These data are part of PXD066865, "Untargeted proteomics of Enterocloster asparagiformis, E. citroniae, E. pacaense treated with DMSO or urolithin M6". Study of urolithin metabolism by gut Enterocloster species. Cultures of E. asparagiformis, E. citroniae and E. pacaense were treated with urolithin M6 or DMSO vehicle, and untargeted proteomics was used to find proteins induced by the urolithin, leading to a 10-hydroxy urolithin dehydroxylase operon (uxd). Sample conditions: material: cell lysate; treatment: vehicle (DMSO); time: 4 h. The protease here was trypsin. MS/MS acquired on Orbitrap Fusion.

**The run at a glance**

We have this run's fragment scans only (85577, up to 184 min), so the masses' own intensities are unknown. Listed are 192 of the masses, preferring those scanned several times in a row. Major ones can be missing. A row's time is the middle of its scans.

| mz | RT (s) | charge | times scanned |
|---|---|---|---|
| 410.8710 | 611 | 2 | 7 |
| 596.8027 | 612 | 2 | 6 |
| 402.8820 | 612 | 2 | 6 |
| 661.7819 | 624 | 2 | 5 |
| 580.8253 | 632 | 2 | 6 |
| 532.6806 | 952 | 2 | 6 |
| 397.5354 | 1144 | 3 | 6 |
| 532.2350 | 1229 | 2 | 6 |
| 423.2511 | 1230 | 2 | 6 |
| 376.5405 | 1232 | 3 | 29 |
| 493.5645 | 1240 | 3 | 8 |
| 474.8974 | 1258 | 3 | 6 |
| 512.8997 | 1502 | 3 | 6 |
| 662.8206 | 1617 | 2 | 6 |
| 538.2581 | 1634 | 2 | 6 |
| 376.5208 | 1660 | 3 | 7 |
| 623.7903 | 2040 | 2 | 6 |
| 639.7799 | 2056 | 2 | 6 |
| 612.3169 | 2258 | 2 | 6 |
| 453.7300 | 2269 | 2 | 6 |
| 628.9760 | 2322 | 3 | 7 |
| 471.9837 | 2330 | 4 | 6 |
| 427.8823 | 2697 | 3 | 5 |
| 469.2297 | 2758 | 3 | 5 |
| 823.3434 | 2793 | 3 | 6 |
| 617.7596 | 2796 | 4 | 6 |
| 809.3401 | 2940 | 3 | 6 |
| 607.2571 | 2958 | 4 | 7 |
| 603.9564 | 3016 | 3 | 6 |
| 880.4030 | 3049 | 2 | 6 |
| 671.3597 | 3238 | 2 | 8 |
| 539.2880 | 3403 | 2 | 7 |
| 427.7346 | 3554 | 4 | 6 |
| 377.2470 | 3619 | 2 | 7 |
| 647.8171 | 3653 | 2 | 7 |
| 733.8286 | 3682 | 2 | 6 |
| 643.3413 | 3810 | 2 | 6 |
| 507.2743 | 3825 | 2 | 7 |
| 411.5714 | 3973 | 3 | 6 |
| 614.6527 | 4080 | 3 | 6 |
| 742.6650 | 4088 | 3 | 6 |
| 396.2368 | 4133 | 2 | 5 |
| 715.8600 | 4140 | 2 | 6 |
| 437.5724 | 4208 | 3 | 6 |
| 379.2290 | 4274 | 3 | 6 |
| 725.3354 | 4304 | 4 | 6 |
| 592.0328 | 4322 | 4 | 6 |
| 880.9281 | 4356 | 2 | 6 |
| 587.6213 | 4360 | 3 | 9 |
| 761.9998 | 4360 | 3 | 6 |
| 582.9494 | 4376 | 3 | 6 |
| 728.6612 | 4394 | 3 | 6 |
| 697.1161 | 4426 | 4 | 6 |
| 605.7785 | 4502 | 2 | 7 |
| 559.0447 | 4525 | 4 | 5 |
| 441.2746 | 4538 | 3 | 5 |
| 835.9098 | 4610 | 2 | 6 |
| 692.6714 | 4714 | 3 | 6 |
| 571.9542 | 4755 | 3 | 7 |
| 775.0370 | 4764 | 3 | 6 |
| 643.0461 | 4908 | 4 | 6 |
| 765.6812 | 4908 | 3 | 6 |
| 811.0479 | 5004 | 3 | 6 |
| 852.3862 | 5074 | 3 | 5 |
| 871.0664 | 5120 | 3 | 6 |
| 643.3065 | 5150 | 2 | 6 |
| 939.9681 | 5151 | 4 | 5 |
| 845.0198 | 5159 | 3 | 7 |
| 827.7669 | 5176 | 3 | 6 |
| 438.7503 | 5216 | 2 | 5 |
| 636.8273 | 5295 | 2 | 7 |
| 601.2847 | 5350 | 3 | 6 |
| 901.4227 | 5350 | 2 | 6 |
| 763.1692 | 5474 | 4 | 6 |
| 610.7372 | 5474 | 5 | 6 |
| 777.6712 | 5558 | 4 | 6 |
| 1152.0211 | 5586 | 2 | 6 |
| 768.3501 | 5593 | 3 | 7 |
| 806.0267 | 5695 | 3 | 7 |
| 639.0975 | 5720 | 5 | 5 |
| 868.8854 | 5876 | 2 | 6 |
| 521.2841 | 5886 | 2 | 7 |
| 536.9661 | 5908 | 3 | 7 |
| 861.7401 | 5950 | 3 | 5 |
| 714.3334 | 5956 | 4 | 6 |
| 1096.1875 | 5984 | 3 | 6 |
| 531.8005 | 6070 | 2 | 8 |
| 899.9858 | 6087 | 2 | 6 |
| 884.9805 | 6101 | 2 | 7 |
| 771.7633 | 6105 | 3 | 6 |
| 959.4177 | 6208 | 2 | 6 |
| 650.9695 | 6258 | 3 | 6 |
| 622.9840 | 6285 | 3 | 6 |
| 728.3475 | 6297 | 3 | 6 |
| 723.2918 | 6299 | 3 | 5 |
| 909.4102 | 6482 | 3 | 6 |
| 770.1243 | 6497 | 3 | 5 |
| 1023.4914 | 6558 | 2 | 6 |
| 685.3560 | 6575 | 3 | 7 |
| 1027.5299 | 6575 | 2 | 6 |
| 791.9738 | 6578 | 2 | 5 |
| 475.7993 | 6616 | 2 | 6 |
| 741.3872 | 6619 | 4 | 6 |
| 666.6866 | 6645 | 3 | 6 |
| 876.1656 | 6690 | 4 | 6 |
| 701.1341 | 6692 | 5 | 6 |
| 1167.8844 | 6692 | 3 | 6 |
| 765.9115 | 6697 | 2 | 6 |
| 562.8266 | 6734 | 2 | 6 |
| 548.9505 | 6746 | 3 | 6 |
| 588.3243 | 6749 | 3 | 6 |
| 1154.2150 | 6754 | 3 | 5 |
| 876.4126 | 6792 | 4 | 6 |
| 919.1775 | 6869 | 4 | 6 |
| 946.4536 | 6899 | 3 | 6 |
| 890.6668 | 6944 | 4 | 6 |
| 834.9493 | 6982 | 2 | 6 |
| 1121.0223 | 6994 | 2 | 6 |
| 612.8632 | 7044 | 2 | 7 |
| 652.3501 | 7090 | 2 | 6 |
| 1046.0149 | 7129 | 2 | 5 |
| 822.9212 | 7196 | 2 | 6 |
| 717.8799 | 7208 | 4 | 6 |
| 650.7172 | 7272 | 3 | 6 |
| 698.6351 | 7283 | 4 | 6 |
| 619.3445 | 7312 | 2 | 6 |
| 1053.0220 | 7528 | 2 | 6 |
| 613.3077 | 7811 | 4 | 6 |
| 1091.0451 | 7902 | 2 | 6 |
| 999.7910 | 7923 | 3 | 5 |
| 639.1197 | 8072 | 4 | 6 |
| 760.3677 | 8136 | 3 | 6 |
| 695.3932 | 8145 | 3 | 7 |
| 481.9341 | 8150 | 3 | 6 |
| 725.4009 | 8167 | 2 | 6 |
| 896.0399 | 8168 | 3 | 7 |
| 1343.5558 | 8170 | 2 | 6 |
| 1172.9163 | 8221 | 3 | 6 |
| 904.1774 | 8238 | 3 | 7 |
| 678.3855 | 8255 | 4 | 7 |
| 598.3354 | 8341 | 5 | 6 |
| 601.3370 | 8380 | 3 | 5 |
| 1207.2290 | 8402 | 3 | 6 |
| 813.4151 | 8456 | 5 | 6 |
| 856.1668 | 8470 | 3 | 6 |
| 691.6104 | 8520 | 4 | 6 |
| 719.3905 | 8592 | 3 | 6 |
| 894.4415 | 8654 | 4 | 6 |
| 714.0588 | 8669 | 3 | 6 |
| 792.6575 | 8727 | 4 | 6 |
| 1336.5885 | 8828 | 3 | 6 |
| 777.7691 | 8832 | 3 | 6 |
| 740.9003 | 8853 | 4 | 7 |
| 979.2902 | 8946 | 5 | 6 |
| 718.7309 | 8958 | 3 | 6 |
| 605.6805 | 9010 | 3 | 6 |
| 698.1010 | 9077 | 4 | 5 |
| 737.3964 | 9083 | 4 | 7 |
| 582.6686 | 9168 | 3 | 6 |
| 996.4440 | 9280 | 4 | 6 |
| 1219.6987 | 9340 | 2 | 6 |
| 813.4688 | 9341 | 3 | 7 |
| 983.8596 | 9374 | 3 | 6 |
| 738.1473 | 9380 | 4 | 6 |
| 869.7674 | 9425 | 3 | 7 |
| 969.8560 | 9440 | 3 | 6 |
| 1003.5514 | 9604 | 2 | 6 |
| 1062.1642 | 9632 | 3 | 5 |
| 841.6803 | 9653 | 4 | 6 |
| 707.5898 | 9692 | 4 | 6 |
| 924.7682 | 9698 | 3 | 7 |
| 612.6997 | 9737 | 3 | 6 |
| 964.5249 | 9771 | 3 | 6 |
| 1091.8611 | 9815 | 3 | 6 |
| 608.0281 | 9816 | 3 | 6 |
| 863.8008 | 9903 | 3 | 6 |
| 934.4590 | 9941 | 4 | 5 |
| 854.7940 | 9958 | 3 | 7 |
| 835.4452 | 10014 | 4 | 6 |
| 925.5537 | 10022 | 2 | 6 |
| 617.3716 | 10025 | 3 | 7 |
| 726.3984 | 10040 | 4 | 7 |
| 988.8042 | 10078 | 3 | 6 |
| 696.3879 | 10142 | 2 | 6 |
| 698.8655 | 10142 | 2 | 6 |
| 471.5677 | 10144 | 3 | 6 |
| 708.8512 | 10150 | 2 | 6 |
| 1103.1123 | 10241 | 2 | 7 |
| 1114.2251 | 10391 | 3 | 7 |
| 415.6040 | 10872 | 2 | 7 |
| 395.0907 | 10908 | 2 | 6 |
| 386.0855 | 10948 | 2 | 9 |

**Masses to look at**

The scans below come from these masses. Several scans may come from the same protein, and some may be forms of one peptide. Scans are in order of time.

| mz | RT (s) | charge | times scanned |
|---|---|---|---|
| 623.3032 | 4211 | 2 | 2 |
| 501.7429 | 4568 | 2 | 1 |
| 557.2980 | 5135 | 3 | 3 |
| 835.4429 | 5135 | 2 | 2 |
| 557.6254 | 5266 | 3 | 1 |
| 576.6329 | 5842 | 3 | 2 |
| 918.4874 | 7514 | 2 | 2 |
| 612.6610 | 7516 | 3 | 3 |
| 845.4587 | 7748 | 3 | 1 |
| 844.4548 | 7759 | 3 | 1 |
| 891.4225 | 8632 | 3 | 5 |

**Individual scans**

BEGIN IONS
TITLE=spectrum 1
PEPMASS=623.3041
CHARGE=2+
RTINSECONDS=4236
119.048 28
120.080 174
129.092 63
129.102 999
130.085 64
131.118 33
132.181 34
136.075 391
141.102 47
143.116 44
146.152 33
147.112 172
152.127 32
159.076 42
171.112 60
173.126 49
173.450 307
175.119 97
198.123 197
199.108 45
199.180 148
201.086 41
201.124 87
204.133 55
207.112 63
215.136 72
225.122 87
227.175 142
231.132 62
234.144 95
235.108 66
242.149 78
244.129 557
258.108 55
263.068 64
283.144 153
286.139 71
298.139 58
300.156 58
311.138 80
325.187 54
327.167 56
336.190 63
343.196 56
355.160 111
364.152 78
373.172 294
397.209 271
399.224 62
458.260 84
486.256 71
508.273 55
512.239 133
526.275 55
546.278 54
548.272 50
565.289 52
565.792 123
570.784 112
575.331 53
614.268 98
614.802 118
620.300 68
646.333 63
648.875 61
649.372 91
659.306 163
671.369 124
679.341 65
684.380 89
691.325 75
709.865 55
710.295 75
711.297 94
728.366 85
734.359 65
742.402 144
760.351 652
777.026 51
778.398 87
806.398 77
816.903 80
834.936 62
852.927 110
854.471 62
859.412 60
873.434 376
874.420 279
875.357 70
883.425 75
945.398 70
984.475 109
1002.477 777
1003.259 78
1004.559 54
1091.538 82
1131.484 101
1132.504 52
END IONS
Peak identities: y1 +K = 147.112; y2 +S = 234.144; y3 +Y = 397.209; y4 +D = 512.239; y5 +F = 659.306; y6 +T = 760.351; y7 +I = 873.434; y8 +E = 1002.477; b2 +GK(cm) = 244.129; b3 +E = 373.172; b4 +I = 486.256; y1-18 = 129.102; y1-17 = 130.085; y8-18 = 984.475; b3-18 = 355.160; a4 = 458.260; internal-TFD = 364.152; immonium F = 120.080; immonium Y = 136.075
Leading candidate: GK(cm)EITFDYSK (favoured, 65%); else other (outside chance, 35%)

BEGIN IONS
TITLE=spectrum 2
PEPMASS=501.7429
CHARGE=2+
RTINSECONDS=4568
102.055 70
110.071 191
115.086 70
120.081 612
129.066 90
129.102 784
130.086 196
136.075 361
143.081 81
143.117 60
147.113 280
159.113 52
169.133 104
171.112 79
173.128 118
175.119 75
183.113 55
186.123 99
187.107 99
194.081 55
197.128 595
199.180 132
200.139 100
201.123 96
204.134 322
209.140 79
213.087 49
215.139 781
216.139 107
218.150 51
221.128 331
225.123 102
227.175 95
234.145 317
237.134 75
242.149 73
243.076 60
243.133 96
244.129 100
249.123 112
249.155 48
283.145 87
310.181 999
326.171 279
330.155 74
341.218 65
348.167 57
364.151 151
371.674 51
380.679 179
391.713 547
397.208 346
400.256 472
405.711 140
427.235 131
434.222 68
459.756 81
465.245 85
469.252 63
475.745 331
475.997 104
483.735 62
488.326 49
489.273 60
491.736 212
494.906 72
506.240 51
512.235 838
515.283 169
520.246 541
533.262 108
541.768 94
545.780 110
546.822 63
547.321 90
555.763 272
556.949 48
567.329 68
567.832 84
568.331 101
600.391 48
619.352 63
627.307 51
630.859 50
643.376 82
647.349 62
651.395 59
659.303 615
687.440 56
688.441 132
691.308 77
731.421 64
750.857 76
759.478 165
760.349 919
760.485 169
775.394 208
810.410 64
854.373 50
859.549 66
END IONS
Peak identities: y1 +K = 147.113; y2 +S = 234.145; y3 +Y = 397.208; y4 +D = 512.235; y5 +F = 659.303; y5^2 = 330.155; y6 +T = 760.349; y6^2 = 380.679; b2 +EI = 243.133; y1-18 = 129.102; y1-17 = 130.086; y6-18^2 = 371.674; b2-18 = 225.123; b3-18 = 326.171; a1 = 102.055; a2 = 215.139; internal-TFD = 364.151; immonium F = 120.081; immonium Y = 136.075
Leading candidate: EITFDYSK (secure, 99%)

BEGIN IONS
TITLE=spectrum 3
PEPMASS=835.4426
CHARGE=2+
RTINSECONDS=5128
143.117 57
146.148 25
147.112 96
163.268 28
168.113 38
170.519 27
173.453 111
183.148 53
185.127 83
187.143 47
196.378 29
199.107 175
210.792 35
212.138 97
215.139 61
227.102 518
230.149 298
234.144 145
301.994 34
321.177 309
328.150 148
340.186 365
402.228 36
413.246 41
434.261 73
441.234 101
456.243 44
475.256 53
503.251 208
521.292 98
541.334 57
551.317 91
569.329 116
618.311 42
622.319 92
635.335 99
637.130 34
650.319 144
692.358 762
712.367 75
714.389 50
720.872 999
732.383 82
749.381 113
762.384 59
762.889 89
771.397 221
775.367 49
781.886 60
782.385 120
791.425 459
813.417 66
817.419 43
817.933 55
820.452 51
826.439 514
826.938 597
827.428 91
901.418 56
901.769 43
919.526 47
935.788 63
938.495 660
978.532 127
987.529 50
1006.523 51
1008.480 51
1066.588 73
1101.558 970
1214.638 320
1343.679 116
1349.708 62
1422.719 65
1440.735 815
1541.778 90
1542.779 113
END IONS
Peak identities: y1 +K = 147.112; y2 +S = 234.144; y3 +S = 321.177; y4 +I = 434.261; y5 +S = 521.292; y6 +N = 635.335; y7 +G = 692.358; y8 +V = 791.425; y9 +F = 938.495; y10 +Y = 1101.558; y11 +I = 1214.638; y12 +E = 1343.679; y13 +P = 1440.735; y13^2 = 720.872; y14 +T = 1541.778; y14^2 = 771.397; b2 +KT = 230.149; b4 +PE = 456.243; b5 +I = 569.329; b6 +Y = 732.383; b8 +FV = 978.532; b12 = 1349.708; b14^2 +SS = 762.384; y6-17 = 618.311; y13-18 = 1422.719; y14-17^2 = 762.889; b2-18 = 212.138; b5-18 = 551.317; b6-18 = 714.389; a5 = 541.334; precursor-18^2 = 826.439; precursor-17^2 = 826.938; internal-TP = 199.107; internal-PE = 227.102; internal-TPE = 328.150; internal-PEI = 340.186; internal-TPEI = 441.234; internal-PEIY = 503.251; internal-PEIYF = 650.319; internal-PEIYFV = 749.381; y14 isotope = 1542.779
Leading candidate: KTPEIYFVGNSISSK (secure, 99%)

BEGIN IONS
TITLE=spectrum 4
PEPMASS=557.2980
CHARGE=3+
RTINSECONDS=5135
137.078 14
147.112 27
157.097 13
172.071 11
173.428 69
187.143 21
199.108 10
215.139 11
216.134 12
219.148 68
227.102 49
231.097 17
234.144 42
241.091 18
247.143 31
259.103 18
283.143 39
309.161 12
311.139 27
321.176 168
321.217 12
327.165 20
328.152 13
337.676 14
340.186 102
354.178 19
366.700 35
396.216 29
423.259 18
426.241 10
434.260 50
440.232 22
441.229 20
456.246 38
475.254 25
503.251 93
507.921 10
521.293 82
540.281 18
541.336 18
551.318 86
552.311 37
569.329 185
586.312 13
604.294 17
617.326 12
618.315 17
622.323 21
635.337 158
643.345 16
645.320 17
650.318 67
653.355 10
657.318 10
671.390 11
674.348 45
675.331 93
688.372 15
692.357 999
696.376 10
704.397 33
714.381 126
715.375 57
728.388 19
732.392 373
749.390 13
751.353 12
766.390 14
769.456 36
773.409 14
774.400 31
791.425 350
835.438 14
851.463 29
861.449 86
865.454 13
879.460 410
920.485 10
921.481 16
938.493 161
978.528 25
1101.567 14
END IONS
Same neutral mass as scan 3, in a different charge state and at about the same time. The peaks in common include that scan's y2, y3, y4, y5, y6, y7, y8 and y9.
Peak identities: y1 +K = 147.112; y2 +S = 234.144; y3 +S = 321.176; y4 +I = 434.260; y5 +S = 521.293; y6 +N = 635.337; y7 +G = 692.357; y8 +V = 791.425; y8^2 = 396.216; y9 +F = 938.493; b4 = 456.246; b5 +I = 569.329; b6 +Y = 732.392; b6^2 = 366.700; b7 +F = 879.460; b7^2 = 440.232; b8 +V = 978.528; y2-18 = 216.134; y6-18 = 617.326; y6-17 = 618.315; y7-18 = 674.348; y7-17 = 675.331; y7-18^2 = 337.676; y8-18 = 773.409; y8-17 = 774.400; y9-18 = 920.485; b5-18 = 551.318; b6-18 = 714.381; b7-18 = 861.449; a5 = 541.336; a6 = 704.397; a7 = 851.463; precursor^2 = 835.438; internal-VG = 157.097; internal-GN = 172.071; internal-TP = 199.108; internal-FV-28 = 219.148; internal-PE = 227.102; internal-GNS-18 = 241.091; internal-FV = 247.143; internal-GNS = 259.103; internal-YF-28 = 283.143; internal-YF = 311.139; internal-TPE = 328.152; internal-PEI = 340.186; internal-PEIY = 503.251; internal-PEIYF = 650.318; internal-PEIYFV = 749.390
Leading candidate: KTPEIYFVGNSISSK (secure, 99%)

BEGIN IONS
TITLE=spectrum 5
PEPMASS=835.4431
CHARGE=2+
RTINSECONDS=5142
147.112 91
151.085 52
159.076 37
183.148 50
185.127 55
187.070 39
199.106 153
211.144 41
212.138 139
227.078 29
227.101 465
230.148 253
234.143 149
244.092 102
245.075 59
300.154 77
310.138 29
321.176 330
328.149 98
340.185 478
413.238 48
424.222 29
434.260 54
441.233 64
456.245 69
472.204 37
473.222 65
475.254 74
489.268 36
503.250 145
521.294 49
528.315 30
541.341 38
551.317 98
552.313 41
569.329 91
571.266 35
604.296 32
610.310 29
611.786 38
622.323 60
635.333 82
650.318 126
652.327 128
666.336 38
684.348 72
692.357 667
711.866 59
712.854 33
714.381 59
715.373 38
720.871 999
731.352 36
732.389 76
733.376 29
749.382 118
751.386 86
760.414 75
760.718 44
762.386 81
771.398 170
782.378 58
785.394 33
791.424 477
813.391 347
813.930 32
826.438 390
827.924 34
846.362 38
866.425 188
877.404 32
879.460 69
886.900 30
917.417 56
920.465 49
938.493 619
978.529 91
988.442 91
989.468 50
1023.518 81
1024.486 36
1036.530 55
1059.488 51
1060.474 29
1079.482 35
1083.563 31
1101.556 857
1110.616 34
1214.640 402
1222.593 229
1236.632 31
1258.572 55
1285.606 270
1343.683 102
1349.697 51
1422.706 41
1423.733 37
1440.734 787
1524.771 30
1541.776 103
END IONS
The same neutral mass as scan 4, in a different charge state and at about the same time. Recurring here: that scan's y2, y3, y4, y5, y6, y7, y8 and y9.
Peak identities: y1 +K = 147.112; y2 +S = 234.143; y3 +S = 321.176; y4 +I = 434.260; y5 +S = 521.294; y6 +N = 635.333; y7 +G = 692.357; y8 +V = 791.424; y9 +F = 938.493; y10 +Y = 1101.556; y11 +I = 1214.640; y12 +E = 1343.683; y13 +P = 1440.734; y13^2 = 720.871; y14 +T = 1541.776; y14^2 = 771.398; b2 +KT = 230.148; b4 +PE = 456.245; b5 +I = 569.329; b6 +Y = 732.389; b7 +F = 879.460; b8 +V = 978.529; b11 +GNS = 1236.632; b12 +I = 1349.697; b14^2 +SS = 762.386; y13-18^2 = 711.866; b2-18 = 212.138; b5-18 = 551.317; b6-18 = 714.381; precursor-18^2 = 826.438; internal-TP = 199.106; internal-PE = 227.101; internal-TPE-18 = 310.138; internal-TPE = 328.149; internal-PEI = 340.185; internal-IYF = 424.222; internal-TPEI = 441.233; internal-PEIY = 503.250; internal-PEIYF = 650.318; internal-PEIYFV = 749.382
Leading candidate: KTPEIYFVGNSISSK (secure, 99%)
Likely interfering peptide: DIAIAQAAADNAANDAR, charge 2, m/z 835.91; its peaks: b3 = 300.154; b4 = 413.238; y10 = 988.442; y13 = 1258.572

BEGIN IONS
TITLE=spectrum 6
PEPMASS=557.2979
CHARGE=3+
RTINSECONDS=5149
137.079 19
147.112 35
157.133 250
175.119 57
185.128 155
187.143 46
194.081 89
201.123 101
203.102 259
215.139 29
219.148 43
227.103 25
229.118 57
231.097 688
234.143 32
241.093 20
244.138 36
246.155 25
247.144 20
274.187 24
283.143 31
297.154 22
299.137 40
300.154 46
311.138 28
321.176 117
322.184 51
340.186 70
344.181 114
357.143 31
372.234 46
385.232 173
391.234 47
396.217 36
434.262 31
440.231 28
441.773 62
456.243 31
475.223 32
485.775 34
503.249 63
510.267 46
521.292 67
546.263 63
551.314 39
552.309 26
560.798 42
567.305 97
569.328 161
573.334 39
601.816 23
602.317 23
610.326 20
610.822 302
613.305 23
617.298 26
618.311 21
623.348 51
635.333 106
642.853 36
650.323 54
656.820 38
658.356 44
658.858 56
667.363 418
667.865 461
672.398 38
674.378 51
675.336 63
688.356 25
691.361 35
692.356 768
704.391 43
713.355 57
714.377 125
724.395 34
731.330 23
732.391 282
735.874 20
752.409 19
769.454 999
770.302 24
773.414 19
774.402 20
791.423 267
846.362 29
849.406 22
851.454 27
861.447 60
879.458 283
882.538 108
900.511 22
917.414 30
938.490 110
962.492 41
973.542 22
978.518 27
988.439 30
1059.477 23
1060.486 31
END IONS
The same neutral mass as scan 5, at another charge and at about the same time. Recurring here: scan 5's y2, y3, y4, y5, y6, y7, y8 and y9.
Peak identities: y1 +K = 147.112; y2 +S = 234.143; y3 +S = 321.176; y4 +I = 434.262; y5 +S = 521.292; y6 +N = 635.333; y7 +G = 692.356; y8 +V = 791.423; y8^2 = 396.217; y9 +F = 938.490; b4 = 456.243; b5 +I = 569.328; b6 +Y = 732.391; b7 +F = 879.458; b7^2 = 440.231; b8 +V = 978.518; y6-17 = 618.311; y8-18 = 773.414; y8-17 = 774.402; b5-18 = 551.314; b6-18 = 714.377; b7-18 = 861.447; a6 = 704.391; internal-PEI = 340.186; internal-PEIY = 503.249
Leading candidate: KTPEIYFVGNSISSK (secure, 99%)

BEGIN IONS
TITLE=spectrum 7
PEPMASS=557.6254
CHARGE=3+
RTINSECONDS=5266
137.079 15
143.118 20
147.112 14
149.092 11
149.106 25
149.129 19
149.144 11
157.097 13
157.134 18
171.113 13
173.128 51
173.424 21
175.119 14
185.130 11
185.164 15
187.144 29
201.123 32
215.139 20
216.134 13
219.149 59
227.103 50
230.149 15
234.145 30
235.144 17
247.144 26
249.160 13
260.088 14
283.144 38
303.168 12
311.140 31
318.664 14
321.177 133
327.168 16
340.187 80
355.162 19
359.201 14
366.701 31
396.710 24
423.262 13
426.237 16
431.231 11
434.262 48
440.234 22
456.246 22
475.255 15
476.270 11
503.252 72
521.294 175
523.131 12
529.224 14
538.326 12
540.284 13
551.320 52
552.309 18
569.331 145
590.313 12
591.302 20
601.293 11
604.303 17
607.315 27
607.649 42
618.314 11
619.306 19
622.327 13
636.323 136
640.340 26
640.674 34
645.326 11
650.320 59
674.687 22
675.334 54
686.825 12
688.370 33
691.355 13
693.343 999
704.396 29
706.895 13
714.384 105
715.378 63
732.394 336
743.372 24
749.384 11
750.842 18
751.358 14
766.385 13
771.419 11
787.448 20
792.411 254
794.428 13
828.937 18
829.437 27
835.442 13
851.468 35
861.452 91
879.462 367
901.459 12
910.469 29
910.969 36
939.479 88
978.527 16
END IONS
Compared with scan 4, this peptide measures about 0.98 Da heavier. Shared peaks include that scan's b7, b7^2, b8, y1, y2, y3, y4 and y5. Moved by the same mass, divided by the ion's charge: scan 4's y6 to 636.323, y7 to 693.343, y8 to 792.411, y8^2 to 396.710, y9 to 939.479.
Peak identities: y1 +K = 147.112; y2 +S = 234.145; y3 +S = 321.177; y4 +I = 434.262; y5 +S = 521.294; y6 +N(deam) = 636.323; y6^2 = 318.664; y7 +G = 693.343; y8 +V = 792.411; y8^2 = 396.710; y9 +F = 939.479; b2 +KT = 230.149; b4 +PE = 456.246; b5 +I = 569.331; b6 +Y = 732.394; b6^2 = 366.701; b7 +F = 879.462; b7^2 = 440.234; b8 +V = 978.527; b11^2 +GN(deam)S = 619.306; y2-18 = 216.134; y3-18 = 303.168; y6-18 = 618.314; y7-18 = 675.334; b5-18 = 551.320; b5-17 = 552.309; b6-18 = 714.384; b7-18 = 861.452; b7-18^2 = 431.231; a6 = 704.396; a7 = 851.468; internal-VG = 157.097; internal-SI-28 = 173.128; internal-SI = 201.123; internal-FV-28 = 219.149; internal-PE = 227.103; internal-FV = 247.144; internal-GN(deam)S = 260.088; internal-YF-28 = 283.144; internal-YF = 311.140; internal-PEI = 340.187; internal-PEIY = 503.252; internal-PEIYF = 650.320; internal-PEIYFV = 749.384
Leading candidate: KTPEIYFVGN(deam)SISSK (secure, 99%)

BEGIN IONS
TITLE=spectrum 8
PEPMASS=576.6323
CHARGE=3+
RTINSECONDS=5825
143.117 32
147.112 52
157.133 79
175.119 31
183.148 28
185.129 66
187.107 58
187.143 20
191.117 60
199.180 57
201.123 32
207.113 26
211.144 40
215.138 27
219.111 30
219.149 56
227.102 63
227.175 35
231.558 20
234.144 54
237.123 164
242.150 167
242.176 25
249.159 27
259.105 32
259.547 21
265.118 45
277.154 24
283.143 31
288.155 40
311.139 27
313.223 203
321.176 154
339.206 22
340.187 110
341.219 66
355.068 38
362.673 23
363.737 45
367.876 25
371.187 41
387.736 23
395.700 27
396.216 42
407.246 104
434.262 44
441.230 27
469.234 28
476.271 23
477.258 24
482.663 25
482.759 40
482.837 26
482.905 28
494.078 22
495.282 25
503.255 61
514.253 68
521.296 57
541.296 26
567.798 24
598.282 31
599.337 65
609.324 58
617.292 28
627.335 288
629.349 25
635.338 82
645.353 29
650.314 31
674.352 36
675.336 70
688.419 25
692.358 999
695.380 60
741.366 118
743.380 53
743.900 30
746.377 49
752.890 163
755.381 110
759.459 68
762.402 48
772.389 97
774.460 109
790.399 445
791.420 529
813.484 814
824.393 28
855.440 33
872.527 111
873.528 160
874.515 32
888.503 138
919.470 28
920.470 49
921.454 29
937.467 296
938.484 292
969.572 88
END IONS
Compared with scan 4, the neutral mass is about 58.00 Da heavier. The peaks in common include that scan's y3, y4, y5, y6, y7, y8, y8^2 and y9. Shifted by that mass, divided by the ion's charge: that scan's b4 to 514.253, b5 to 627.335, b6 to 790.399, b6^2 to 395.700, b7 to 937.467.
Peak identities: y1 +K = 147.112; y2 +S = 234.144; y3 +S = 321.176; y4 +I = 434.262; y5 +S = 521.296; y6 +N = 635.338; y7 +G = 692.358; y8 +V = 791.420; y8^2 = 396.216; y9 +F = 938.484; b2 +K(cm)T = 288.155; b4 +PE = 514.253; b5 +I = 627.335; b6 +Y = 790.399; b6^2 = 395.700; b7 +F = 937.467; b7^2 = 469.234; y7-18 = 674.352; y7-17 = 675.336; y9-18 = 920.470; y9-17 = 921.454; y14-18^2 = 762.402; b5-18 = 609.324; b6-18 = 772.389; b7-18 = 919.470; a5 = 599.337; internal-SI = 201.123; internal-PE = 227.102; internal-IY-28 = 249.159; internal-GNS = 259.105; internal-IY = 277.154; internal-YF-28 = 283.143; internal-YF = 311.139; internal-PEI = 340.187; internal-PEIYF = 650.314
Leading candidate: K(cm)TPEIYFVGNSISSK (favoured, 75%); else other (outside chance, 25%)

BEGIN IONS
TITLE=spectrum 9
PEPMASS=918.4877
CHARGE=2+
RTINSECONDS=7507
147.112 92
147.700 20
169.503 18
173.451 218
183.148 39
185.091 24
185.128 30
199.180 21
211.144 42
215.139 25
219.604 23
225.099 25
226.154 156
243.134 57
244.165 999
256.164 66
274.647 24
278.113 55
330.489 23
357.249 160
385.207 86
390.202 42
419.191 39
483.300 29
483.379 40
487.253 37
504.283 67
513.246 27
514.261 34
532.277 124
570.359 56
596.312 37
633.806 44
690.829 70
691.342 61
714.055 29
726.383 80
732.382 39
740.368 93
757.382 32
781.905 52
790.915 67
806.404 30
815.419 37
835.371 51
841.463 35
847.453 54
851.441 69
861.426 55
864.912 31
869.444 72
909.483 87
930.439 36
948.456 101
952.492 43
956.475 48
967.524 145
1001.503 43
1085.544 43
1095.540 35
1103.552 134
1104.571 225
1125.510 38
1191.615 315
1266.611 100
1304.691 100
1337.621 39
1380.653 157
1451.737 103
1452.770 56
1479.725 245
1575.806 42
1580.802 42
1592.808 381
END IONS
Peak identities: y1 +K = 147.112; y2 +P = 244.165; y3 +L = 357.249; y5 +NV = 570.359; y8 +SFY = 967.524; y9 +H = 1104.571; y10 +S = 1191.615; y10^2 = 596.312; y11 +L = 1304.691; y12^2 +F = 726.383; y13 +E = 1580.802; y13^2 = 790.915; y14^2 +I = 847.453; b3 +AAI = 256.164; b4 +E = 385.207; b5 +F = 532.277; b7 +LS = 732.382; b8 +H = 869.444; b9 +S = 956.475; b10 +F = 1103.552; b11 +Y = 1266.611; b11^2 = 633.806; b12 +N = 1380.653; b12^2 = 690.829; b13 +V = 1479.725; b13^2 = 740.368; b14 +L = 1592.808; y2-18 = 226.154; y13-18^2 = 781.905; b5-18 = 514.261; b8-18 = 851.441; b10-18 = 1085.544; b14-17 = 1575.806; a5 = 504.283; precursor-18^2 = 909.483; internal-LP-28 = 183.148; internal-AI = 185.128; internal-LP = 211.144; internal-IE-28 = 215.139; internal-SH = 225.099; internal-IE = 243.134; internal-YN = 278.113; internal-IEF = 390.202
Leading candidate: AAIEFLSHSFYNVLPK (secure, 99%)

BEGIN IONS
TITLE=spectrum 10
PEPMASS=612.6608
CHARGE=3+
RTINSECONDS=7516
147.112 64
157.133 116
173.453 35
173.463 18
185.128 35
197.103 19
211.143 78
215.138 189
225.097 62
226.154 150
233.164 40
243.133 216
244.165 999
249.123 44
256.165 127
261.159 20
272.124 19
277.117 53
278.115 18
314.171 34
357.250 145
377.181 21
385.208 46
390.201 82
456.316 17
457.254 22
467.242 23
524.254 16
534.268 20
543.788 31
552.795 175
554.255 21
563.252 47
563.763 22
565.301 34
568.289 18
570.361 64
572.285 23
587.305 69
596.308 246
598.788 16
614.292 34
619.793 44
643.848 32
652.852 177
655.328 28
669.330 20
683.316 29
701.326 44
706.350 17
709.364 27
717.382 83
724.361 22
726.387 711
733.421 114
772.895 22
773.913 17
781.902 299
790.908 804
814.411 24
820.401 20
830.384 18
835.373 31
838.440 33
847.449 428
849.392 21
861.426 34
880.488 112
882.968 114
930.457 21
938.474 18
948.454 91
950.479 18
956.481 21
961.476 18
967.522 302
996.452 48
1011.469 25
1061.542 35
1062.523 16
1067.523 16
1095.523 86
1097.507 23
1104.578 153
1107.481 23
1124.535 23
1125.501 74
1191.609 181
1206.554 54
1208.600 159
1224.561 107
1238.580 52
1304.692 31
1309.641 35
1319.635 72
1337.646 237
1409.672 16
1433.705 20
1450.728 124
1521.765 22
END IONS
Same neutral mass as scan 9, in a different charge state and at about the same time. Recurring here: that scan's y8, y9, y10, y10^2, y11, y12^2, y13^2 and y14^2.
Peak identities: y1 +K = 147.112; y2 +P = 244.165; y3 +L = 357.250; y4 +V = 456.316; y5 +N = 570.361; y6 +Y = 733.421; y7 +F = 880.488; y8 +S = 967.522; y9 +H = 1104.578; y9^2 = 552.795; y10 +S = 1191.609; y10^2 = 596.308; y11 +L = 1304.692; y11^2 = 652.852; y12^2 +F = 726.387; y13^2 +E = 790.908; y14^2 +I = 847.449; y14^3 = 565.301; y15^2 +A = 882.968; b3 +AAI = 256.165; b4 +E = 385.208; b9 = 956.481; y2-18 = 226.154; y9-18^2 = 543.788; y10-18^2 = 587.305; y11-18^2 = 643.848; y12-18^2 = 717.382; y13-18^2 = 781.902; y14-18^2 = 838.440; b9-18 = 938.474; internal-AI-28 = 157.133; internal-AI = 185.128; internal-SH-28 = 197.103; internal-LP = 211.143; internal-IE-28 = 215.138; internal-SH = 225.097; internal-FL-28 = 233.164; internal-IE = 243.133; internal-EF-28 = 249.123; internal-FL = 261.159; internal-EF = 277.117; internal-YN = 278.115; internal-AIE = 314.171; internal-YNV = 377.181; internal-IEF = 390.201
Leading candidate: AAIEFLSHSFYNVLPK (secure, 99%)

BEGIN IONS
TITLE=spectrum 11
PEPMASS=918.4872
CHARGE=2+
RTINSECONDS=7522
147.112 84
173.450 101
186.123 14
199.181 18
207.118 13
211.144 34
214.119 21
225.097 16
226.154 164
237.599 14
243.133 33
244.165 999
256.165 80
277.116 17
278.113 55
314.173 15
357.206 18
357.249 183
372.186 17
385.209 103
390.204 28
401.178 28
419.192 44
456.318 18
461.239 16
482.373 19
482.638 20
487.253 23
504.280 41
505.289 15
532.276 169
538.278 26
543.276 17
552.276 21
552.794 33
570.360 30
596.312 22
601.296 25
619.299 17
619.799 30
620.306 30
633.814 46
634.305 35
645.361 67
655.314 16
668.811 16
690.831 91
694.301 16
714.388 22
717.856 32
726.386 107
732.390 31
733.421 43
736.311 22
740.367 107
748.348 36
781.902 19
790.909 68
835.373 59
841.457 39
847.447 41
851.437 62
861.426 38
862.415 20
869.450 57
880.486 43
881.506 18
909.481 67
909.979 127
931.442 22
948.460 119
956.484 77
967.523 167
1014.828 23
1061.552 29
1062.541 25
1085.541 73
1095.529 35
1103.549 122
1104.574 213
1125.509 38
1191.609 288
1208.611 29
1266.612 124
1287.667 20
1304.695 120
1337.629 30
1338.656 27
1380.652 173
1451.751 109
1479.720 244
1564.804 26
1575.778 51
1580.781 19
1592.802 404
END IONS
Same neutral mass as scan 10, at another charge and at about the same time. Shared peaks include scan 10's y9, y9^2, y10, y10^2, y11, y12^2, y13^2 and y14^2.
Peak identities: y1 +K = 147.112; y2 +P = 244.165; y3 +L = 357.249; y4 +V = 456.318; y5 +N = 570.360; y6 +Y = 733.421; y7 +F = 880.486; y8 +S = 967.523; y9 +H = 1104.574; y9^2 = 552.794; y10 +S = 1191.609; y10^2 = 596.312; y11 +L = 1304.695; y12 +F = 1451.751; y12^2 = 726.386; y13^2 +E = 790.909; y14^2 +I = 847.447; b3 +AAI = 256.165; b4 +E = 385.209; b5 +F = 532.276; b6 +L = 645.361; b7 +S = 732.390; b8 +H = 869.450; b9 +S = 956.484; b10 +F = 1103.549; b10^2 = 552.276; b11 +Y = 1266.612; b11^2 = 633.814; b12 +N = 1380.652; b12^2 = 690.831; b13 +V = 1479.720; b13^2 = 740.367; b14 +L = 1592.802; y2-18 = 226.154; y11-17 = 1287.667; y13-18^2 = 781.902; b7-18 = 714.388; b8-18 = 851.437; b10-18 = 1085.541; b10-18^2 = 543.276; b14-17 = 1575.778; a5 = 504.280; a8 = 841.457; a14 = 1564.804; precursor-18^2 = 909.481; precursor-17^2 = 909.979; internal-NV-28 = 186.123; internal-LP = 211.144; internal-NV = 214.119; internal-SH = 225.097; internal-IE = 243.133; internal-EF = 277.116; internal-YN = 278.113; internal-AIE = 314.173; internal-IEF = 390.204; internal-AIEF = 461.239
Leading candidate: AAIEFLSHSFYNVLPK (secure, 99%)

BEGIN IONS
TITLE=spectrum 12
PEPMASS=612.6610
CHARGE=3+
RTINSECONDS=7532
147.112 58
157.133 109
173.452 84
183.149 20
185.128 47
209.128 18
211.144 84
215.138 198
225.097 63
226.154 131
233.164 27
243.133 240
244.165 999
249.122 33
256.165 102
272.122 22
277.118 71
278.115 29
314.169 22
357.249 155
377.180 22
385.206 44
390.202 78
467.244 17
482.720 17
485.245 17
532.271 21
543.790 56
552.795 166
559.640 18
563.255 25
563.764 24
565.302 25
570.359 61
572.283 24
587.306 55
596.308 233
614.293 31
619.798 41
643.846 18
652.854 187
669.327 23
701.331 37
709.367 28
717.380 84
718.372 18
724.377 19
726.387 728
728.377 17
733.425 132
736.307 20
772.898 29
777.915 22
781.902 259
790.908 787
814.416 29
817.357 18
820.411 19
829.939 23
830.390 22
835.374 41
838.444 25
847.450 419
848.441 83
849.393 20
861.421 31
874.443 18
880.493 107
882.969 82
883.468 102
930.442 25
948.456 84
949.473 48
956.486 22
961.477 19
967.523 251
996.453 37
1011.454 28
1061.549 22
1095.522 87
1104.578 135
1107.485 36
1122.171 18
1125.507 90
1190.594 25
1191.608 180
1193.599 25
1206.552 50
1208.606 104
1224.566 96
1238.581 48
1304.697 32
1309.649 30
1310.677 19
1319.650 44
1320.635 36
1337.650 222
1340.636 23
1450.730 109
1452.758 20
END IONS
Same neutral mass as scan 9, at another charge and at about the same time. Recurring here: scan 9's y8, y9, y10, y10^2, y11, y12^2, y13^2 and y14^2.
Peak identities: y1 +K = 147.112; y2 +P = 244.165; y3 +L = 357.249; y5 +NV = 570.359; y6 +Y = 733.425; y7 +F = 880.493; y8 +S = 967.523; y9 +H = 1104.578; y9^2 = 552.795; y10 +S = 1191.608; y10^2 = 596.308; y11 +L = 1304.697; y11^2 = 652.854; y12^2 +F = 726.387; y13^2 +E = 790.908; y14^2 +I = 847.450; y14^3 = 565.302; y15^2 +A = 882.969; b3 +AAI = 256.165; b4 +E = 385.206; b5 +F = 532.271; b9 = 956.486; y2-18 = 226.154; y9-18^2 = 543.790; y10-18^2 = 587.306; y11-18^2 = 643.846; y12-18^2 = 717.380; y13-18^2 = 781.902; y14-18^2 = 838.444; internal-AI-28 = 157.133; internal-LP-28 = 183.149; internal-AI = 185.128; internal-LP = 211.144; internal-IE-28 = 215.138; internal-SH = 225.097; internal-IE = 243.133; internal-EF-28 = 249.122; internal-EF = 277.118; internal-YN = 278.115; internal-AIE = 314.169; internal-YNV = 377.180; internal-IEF = 390.202; y15^2 isotope = 883.468
Leading candidate: AAIEFLSHSFYNVLPK (secure, 99%)

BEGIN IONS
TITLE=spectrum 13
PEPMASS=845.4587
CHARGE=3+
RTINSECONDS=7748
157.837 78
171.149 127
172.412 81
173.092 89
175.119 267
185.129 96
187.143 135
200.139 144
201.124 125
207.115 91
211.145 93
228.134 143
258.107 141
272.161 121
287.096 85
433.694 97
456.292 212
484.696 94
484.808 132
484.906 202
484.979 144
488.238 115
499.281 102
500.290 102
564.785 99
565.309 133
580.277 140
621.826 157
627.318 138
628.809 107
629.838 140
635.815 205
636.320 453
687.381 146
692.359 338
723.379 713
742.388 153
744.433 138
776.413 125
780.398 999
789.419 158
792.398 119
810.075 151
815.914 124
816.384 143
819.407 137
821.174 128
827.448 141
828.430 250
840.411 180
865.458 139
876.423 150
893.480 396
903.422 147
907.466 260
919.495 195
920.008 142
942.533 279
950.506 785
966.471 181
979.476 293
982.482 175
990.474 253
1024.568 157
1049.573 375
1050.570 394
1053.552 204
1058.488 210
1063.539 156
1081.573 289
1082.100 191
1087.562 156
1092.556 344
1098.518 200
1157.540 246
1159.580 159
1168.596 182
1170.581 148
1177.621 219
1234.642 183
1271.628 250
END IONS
Peak identities: y1 +R = 175.119; y7 = 723.379; y8 +G = 780.398; y9 +I = 893.480; y10 +G = 950.506; y11 +V = 1049.573; b3 +AAD = 258.107; b5 +KI = 499.281; b11 = 1157.540; b12^2 +L = 635.815; b13^2 +L = 692.359; internal-GIG = 228.134; b5 isotope = 500.290; b12^2 isotope = 636.320; y11 isotope = 1050.570
Leading candidate: AADKIQNDSDVLLVVGIGGSYLGAR via the M+3 peak (secure, 99%)

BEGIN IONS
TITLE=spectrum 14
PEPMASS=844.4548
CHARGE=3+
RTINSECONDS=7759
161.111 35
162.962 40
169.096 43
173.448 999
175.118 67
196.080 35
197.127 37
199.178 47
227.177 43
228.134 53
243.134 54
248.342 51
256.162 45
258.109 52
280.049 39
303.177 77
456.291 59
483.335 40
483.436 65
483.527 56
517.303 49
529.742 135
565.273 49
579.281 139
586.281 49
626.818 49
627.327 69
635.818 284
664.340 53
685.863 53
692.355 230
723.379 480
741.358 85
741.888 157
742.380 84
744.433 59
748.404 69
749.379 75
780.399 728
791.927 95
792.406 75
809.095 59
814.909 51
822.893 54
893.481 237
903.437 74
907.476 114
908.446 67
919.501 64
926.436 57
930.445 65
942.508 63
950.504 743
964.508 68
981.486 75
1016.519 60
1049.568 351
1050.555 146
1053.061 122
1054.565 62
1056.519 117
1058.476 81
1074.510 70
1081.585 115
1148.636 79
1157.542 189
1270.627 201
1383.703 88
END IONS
Peak identities: y1 +R = 175.118; y3 +GA = 303.177; y7 = 723.379; y8 +G = 780.399; y9 +I = 893.481; y10 +G = 950.504; y11 +V = 1049.568; y12 +V = 1148.636; b3 +AAD = 258.109; b10 = 1058.476; b10^2 = 529.742; b11 +V = 1157.542; b11^2 = 579.281; b12 +L = 1270.627; b12^2 = 635.818; b13 +L = 1383.703; b13^2 = 692.355; b14^2 +V = 741.888; b9-17 = 926.436; b12-18^2 = 626.818; internal-LL-28 = 199.178; internal-LL = 227.177; internal-GIG = 228.134
Leading candidate: AADKIQNDSDVLLVVGIGGSYLGAR (secure, 99%)

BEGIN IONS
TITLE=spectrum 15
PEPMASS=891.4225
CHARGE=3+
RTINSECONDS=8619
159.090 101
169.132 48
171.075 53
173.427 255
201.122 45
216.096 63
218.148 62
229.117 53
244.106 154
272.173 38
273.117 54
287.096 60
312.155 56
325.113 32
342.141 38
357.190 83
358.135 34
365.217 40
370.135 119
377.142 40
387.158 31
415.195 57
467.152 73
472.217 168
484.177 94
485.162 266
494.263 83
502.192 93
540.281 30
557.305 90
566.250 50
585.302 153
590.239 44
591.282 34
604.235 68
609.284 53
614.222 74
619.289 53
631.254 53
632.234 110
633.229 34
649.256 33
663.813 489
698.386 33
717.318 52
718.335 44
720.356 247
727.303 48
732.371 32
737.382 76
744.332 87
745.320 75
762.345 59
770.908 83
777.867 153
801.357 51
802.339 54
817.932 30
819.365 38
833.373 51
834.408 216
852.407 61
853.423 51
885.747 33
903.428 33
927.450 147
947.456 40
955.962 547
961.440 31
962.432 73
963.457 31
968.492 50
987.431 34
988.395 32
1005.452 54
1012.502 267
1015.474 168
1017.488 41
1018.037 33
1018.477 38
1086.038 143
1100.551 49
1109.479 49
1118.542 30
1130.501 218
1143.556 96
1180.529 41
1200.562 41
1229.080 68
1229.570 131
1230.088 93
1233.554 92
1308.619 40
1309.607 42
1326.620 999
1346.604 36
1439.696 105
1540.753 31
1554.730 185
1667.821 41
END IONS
Peak identities: y2 +AK = 218.148; y3 +F = 365.217; y4 +E = 494.263; y5 +D = 609.284; y6 +K = 737.382; y7 +D = 852.407; y8 +Y = 1015.474; y9 +D = 1130.501; y10 +V = 1229.570; y11 +P = 1326.620; y11^2 = 663.813; y12 +L = 1439.696; y12^2 = 720.356; y13 +D = 1554.730; y13^2 = 777.867; y14 +I = 1667.821; y14^2 = 834.408; y15^2 +W = 927.450; y16^2 +G = 955.962; y17^2 +L = 1012.502; y18^2 +F = 1086.038; y19^2 +D = 1143.556; y20^2 +N = 1200.562; y21^2 +G = 1229.080; b3 +SGA = 216.096; b4 +G = 273.117; b5 +N = 387.158; b6 +D = 502.192; b7 +F = 649.256; b8 +L = 762.345; b9 +G = 819.365; b10 +W = 1005.452; b11 +I = 1118.542; b12 +D = 1233.554; y2-17 = 201.122; y5-18 = 591.282; y11-18 = 1308.619; y11-17 = 1309.607; y16-17^2 = 947.456; b5-17 = 370.135; b6-18 = 484.177; b6-17 = 485.162; b7-18 = 631.254; b7-17 = 632.234; b8-18 = 744.332; b8-17 = 745.320; b9-18 = 801.357; b9-17 = 802.339; b10-18 = 987.431; precursor-17^3 = 885.747; internal-ID = 229.117; internal-GW = 244.106; internal-GND = 287.096; internal-PVD = 312.155; internal-LGW = 357.190; internal-AGND = 358.135; internal-WID = 415.195; internal-GWID = 472.217; internal-PVDYDK = 718.335; immonium W = 159.090
Leading candidate: SGAGNDFLGWIDLPVDYDKDEFAK (secure, 99%)

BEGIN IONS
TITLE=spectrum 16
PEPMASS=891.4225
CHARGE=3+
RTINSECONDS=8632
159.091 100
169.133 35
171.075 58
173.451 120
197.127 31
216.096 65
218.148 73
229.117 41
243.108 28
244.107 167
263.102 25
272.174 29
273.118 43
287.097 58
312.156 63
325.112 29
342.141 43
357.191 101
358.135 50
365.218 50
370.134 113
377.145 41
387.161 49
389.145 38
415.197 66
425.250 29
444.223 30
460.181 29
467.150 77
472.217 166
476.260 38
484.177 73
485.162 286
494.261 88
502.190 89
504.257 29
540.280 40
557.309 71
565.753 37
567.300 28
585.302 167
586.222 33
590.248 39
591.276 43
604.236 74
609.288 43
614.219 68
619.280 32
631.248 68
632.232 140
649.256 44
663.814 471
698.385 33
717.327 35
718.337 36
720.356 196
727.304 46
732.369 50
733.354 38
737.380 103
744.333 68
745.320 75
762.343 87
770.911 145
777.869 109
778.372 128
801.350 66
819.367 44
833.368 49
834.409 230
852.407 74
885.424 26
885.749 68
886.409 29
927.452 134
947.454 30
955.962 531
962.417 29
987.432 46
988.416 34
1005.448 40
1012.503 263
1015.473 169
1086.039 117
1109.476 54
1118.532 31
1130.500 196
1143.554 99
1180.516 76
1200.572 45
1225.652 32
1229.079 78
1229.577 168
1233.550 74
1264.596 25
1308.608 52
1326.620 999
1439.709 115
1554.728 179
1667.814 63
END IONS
The same precursor as scan 15 and at about the same time. Recurring here: that scan's y14^2, y15^2, y16^2, y17^2, y18^2, y19^2, y20^2 and y21^2.
Peak identities: y2 +AK = 218.148; y3 +F = 365.218; y4 +E = 494.261; y5 +D = 609.288; y6 +K = 737.380; y7 +D = 852.407; y8 +Y = 1015.473; y9 +D = 1130.500; y9^2 = 565.753; y10 +V = 1229.577; y11 +P = 1326.620; y11^2 = 663.814; y12 +L = 1439.709; y12^2 = 720.356; y13 +D = 1554.728; y13^2 = 777.869; y14 +I = 1667.814; y14^2 = 834.409; y15^2 +W = 927.452; y16^2 +G = 955.962; y17^2 +L = 1012.503; y18^2 +F = 1086.039; y19^2 +D = 1143.554; y20^2 +N = 1200.572; y21^2 +G = 1229.079; y22^2 +A = 1264.596; b3 +SGA = 216.096; b4 +G = 273.118; b5 +N = 387.161; b6 +D = 502.190; b7 +F = 649.256; b8 +L = 762.343; b9 +G = 819.367; b10 +W = 1005.448; b11 +I = 1118.532; b12 +D = 1233.550; y5-18 = 591.276; y11-18 = 1308.608; y16-17^2 = 947.454; b5-17 = 370.134; b6-18 = 484.177; b6-17 = 485.162; b7-18 = 631.248; b7-17 = 632.232; b8-18 = 744.333; b8-17 = 745.320; b9-18 = 801.350; b10-18 = 987.432; b10-17 = 988.416; precursor-18^3 = 885.424; precursor-17^3 = 885.749; internal-PV-28 = 169.133; internal-PV = 197.127; internal-ID = 229.117; internal-AGN = 243.108; internal-GW = 244.107; internal-DF = 263.102; internal-GND = 287.097; internal-PVD = 312.156; internal-LGW = 357.191; internal-AGND = 358.135; internal-NDF = 377.145; internal-WID = 415.197; internal-GWID = 472.217; internal-FLGW = 504.257; internal-PVDYD = 590.248; internal-PVDYDK = 718.337; immonium W = 159.091; y13^2 isotope = 778.372
Leading candidate: SGAGNDFLGWIDLPVDYDKDEFAK (secure, 99%)

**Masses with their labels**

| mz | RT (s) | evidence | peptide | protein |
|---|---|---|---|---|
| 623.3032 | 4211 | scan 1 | GK(cm)EITFDYSK (uncertain) | pgi, if the peptide is right |
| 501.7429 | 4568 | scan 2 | EITFDYSK | pgi |
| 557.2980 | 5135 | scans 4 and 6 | KTPEIYFVGNSISSK | pgi |
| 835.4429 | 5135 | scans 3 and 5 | KTPEIYFVGNSISSK | pgi |
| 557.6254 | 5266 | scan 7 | KTPEIYFVGN(deam)SISSK | pgi |
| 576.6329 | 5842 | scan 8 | K(cm)TPEIYFVGNSISSK (uncertain) | pgi, if the peptide is right |
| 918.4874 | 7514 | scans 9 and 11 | AAIEFLSHSFYNVLPK | pgi |
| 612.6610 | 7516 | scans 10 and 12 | AAIEFLSHSFYNVLPK | pgi |
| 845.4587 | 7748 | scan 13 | AADKIQNDSDVLLVVGIGGSYLGAR via the M+3 peak | pgi |
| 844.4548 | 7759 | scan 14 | AADKIQNDSDVLLVVGIGGSYLGAR | pgi |
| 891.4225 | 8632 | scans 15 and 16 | SGAGNDFLGWIDLPVDYDKDEFAK | pgi |

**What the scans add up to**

- Scans 2, 3, 4, 5, 6, 7, 9, 10, 11, 12, 13, 14, 15 and 16: 5 peptides of Glucose-6-phosphate isomerase (pgi, A0ABV2FXC2, Enterocloster citroniae). These scans cover residues 4-11, 39-62, 66-106 and 110-124 of its 449 residues. Scans 1 and 8 may belong here too.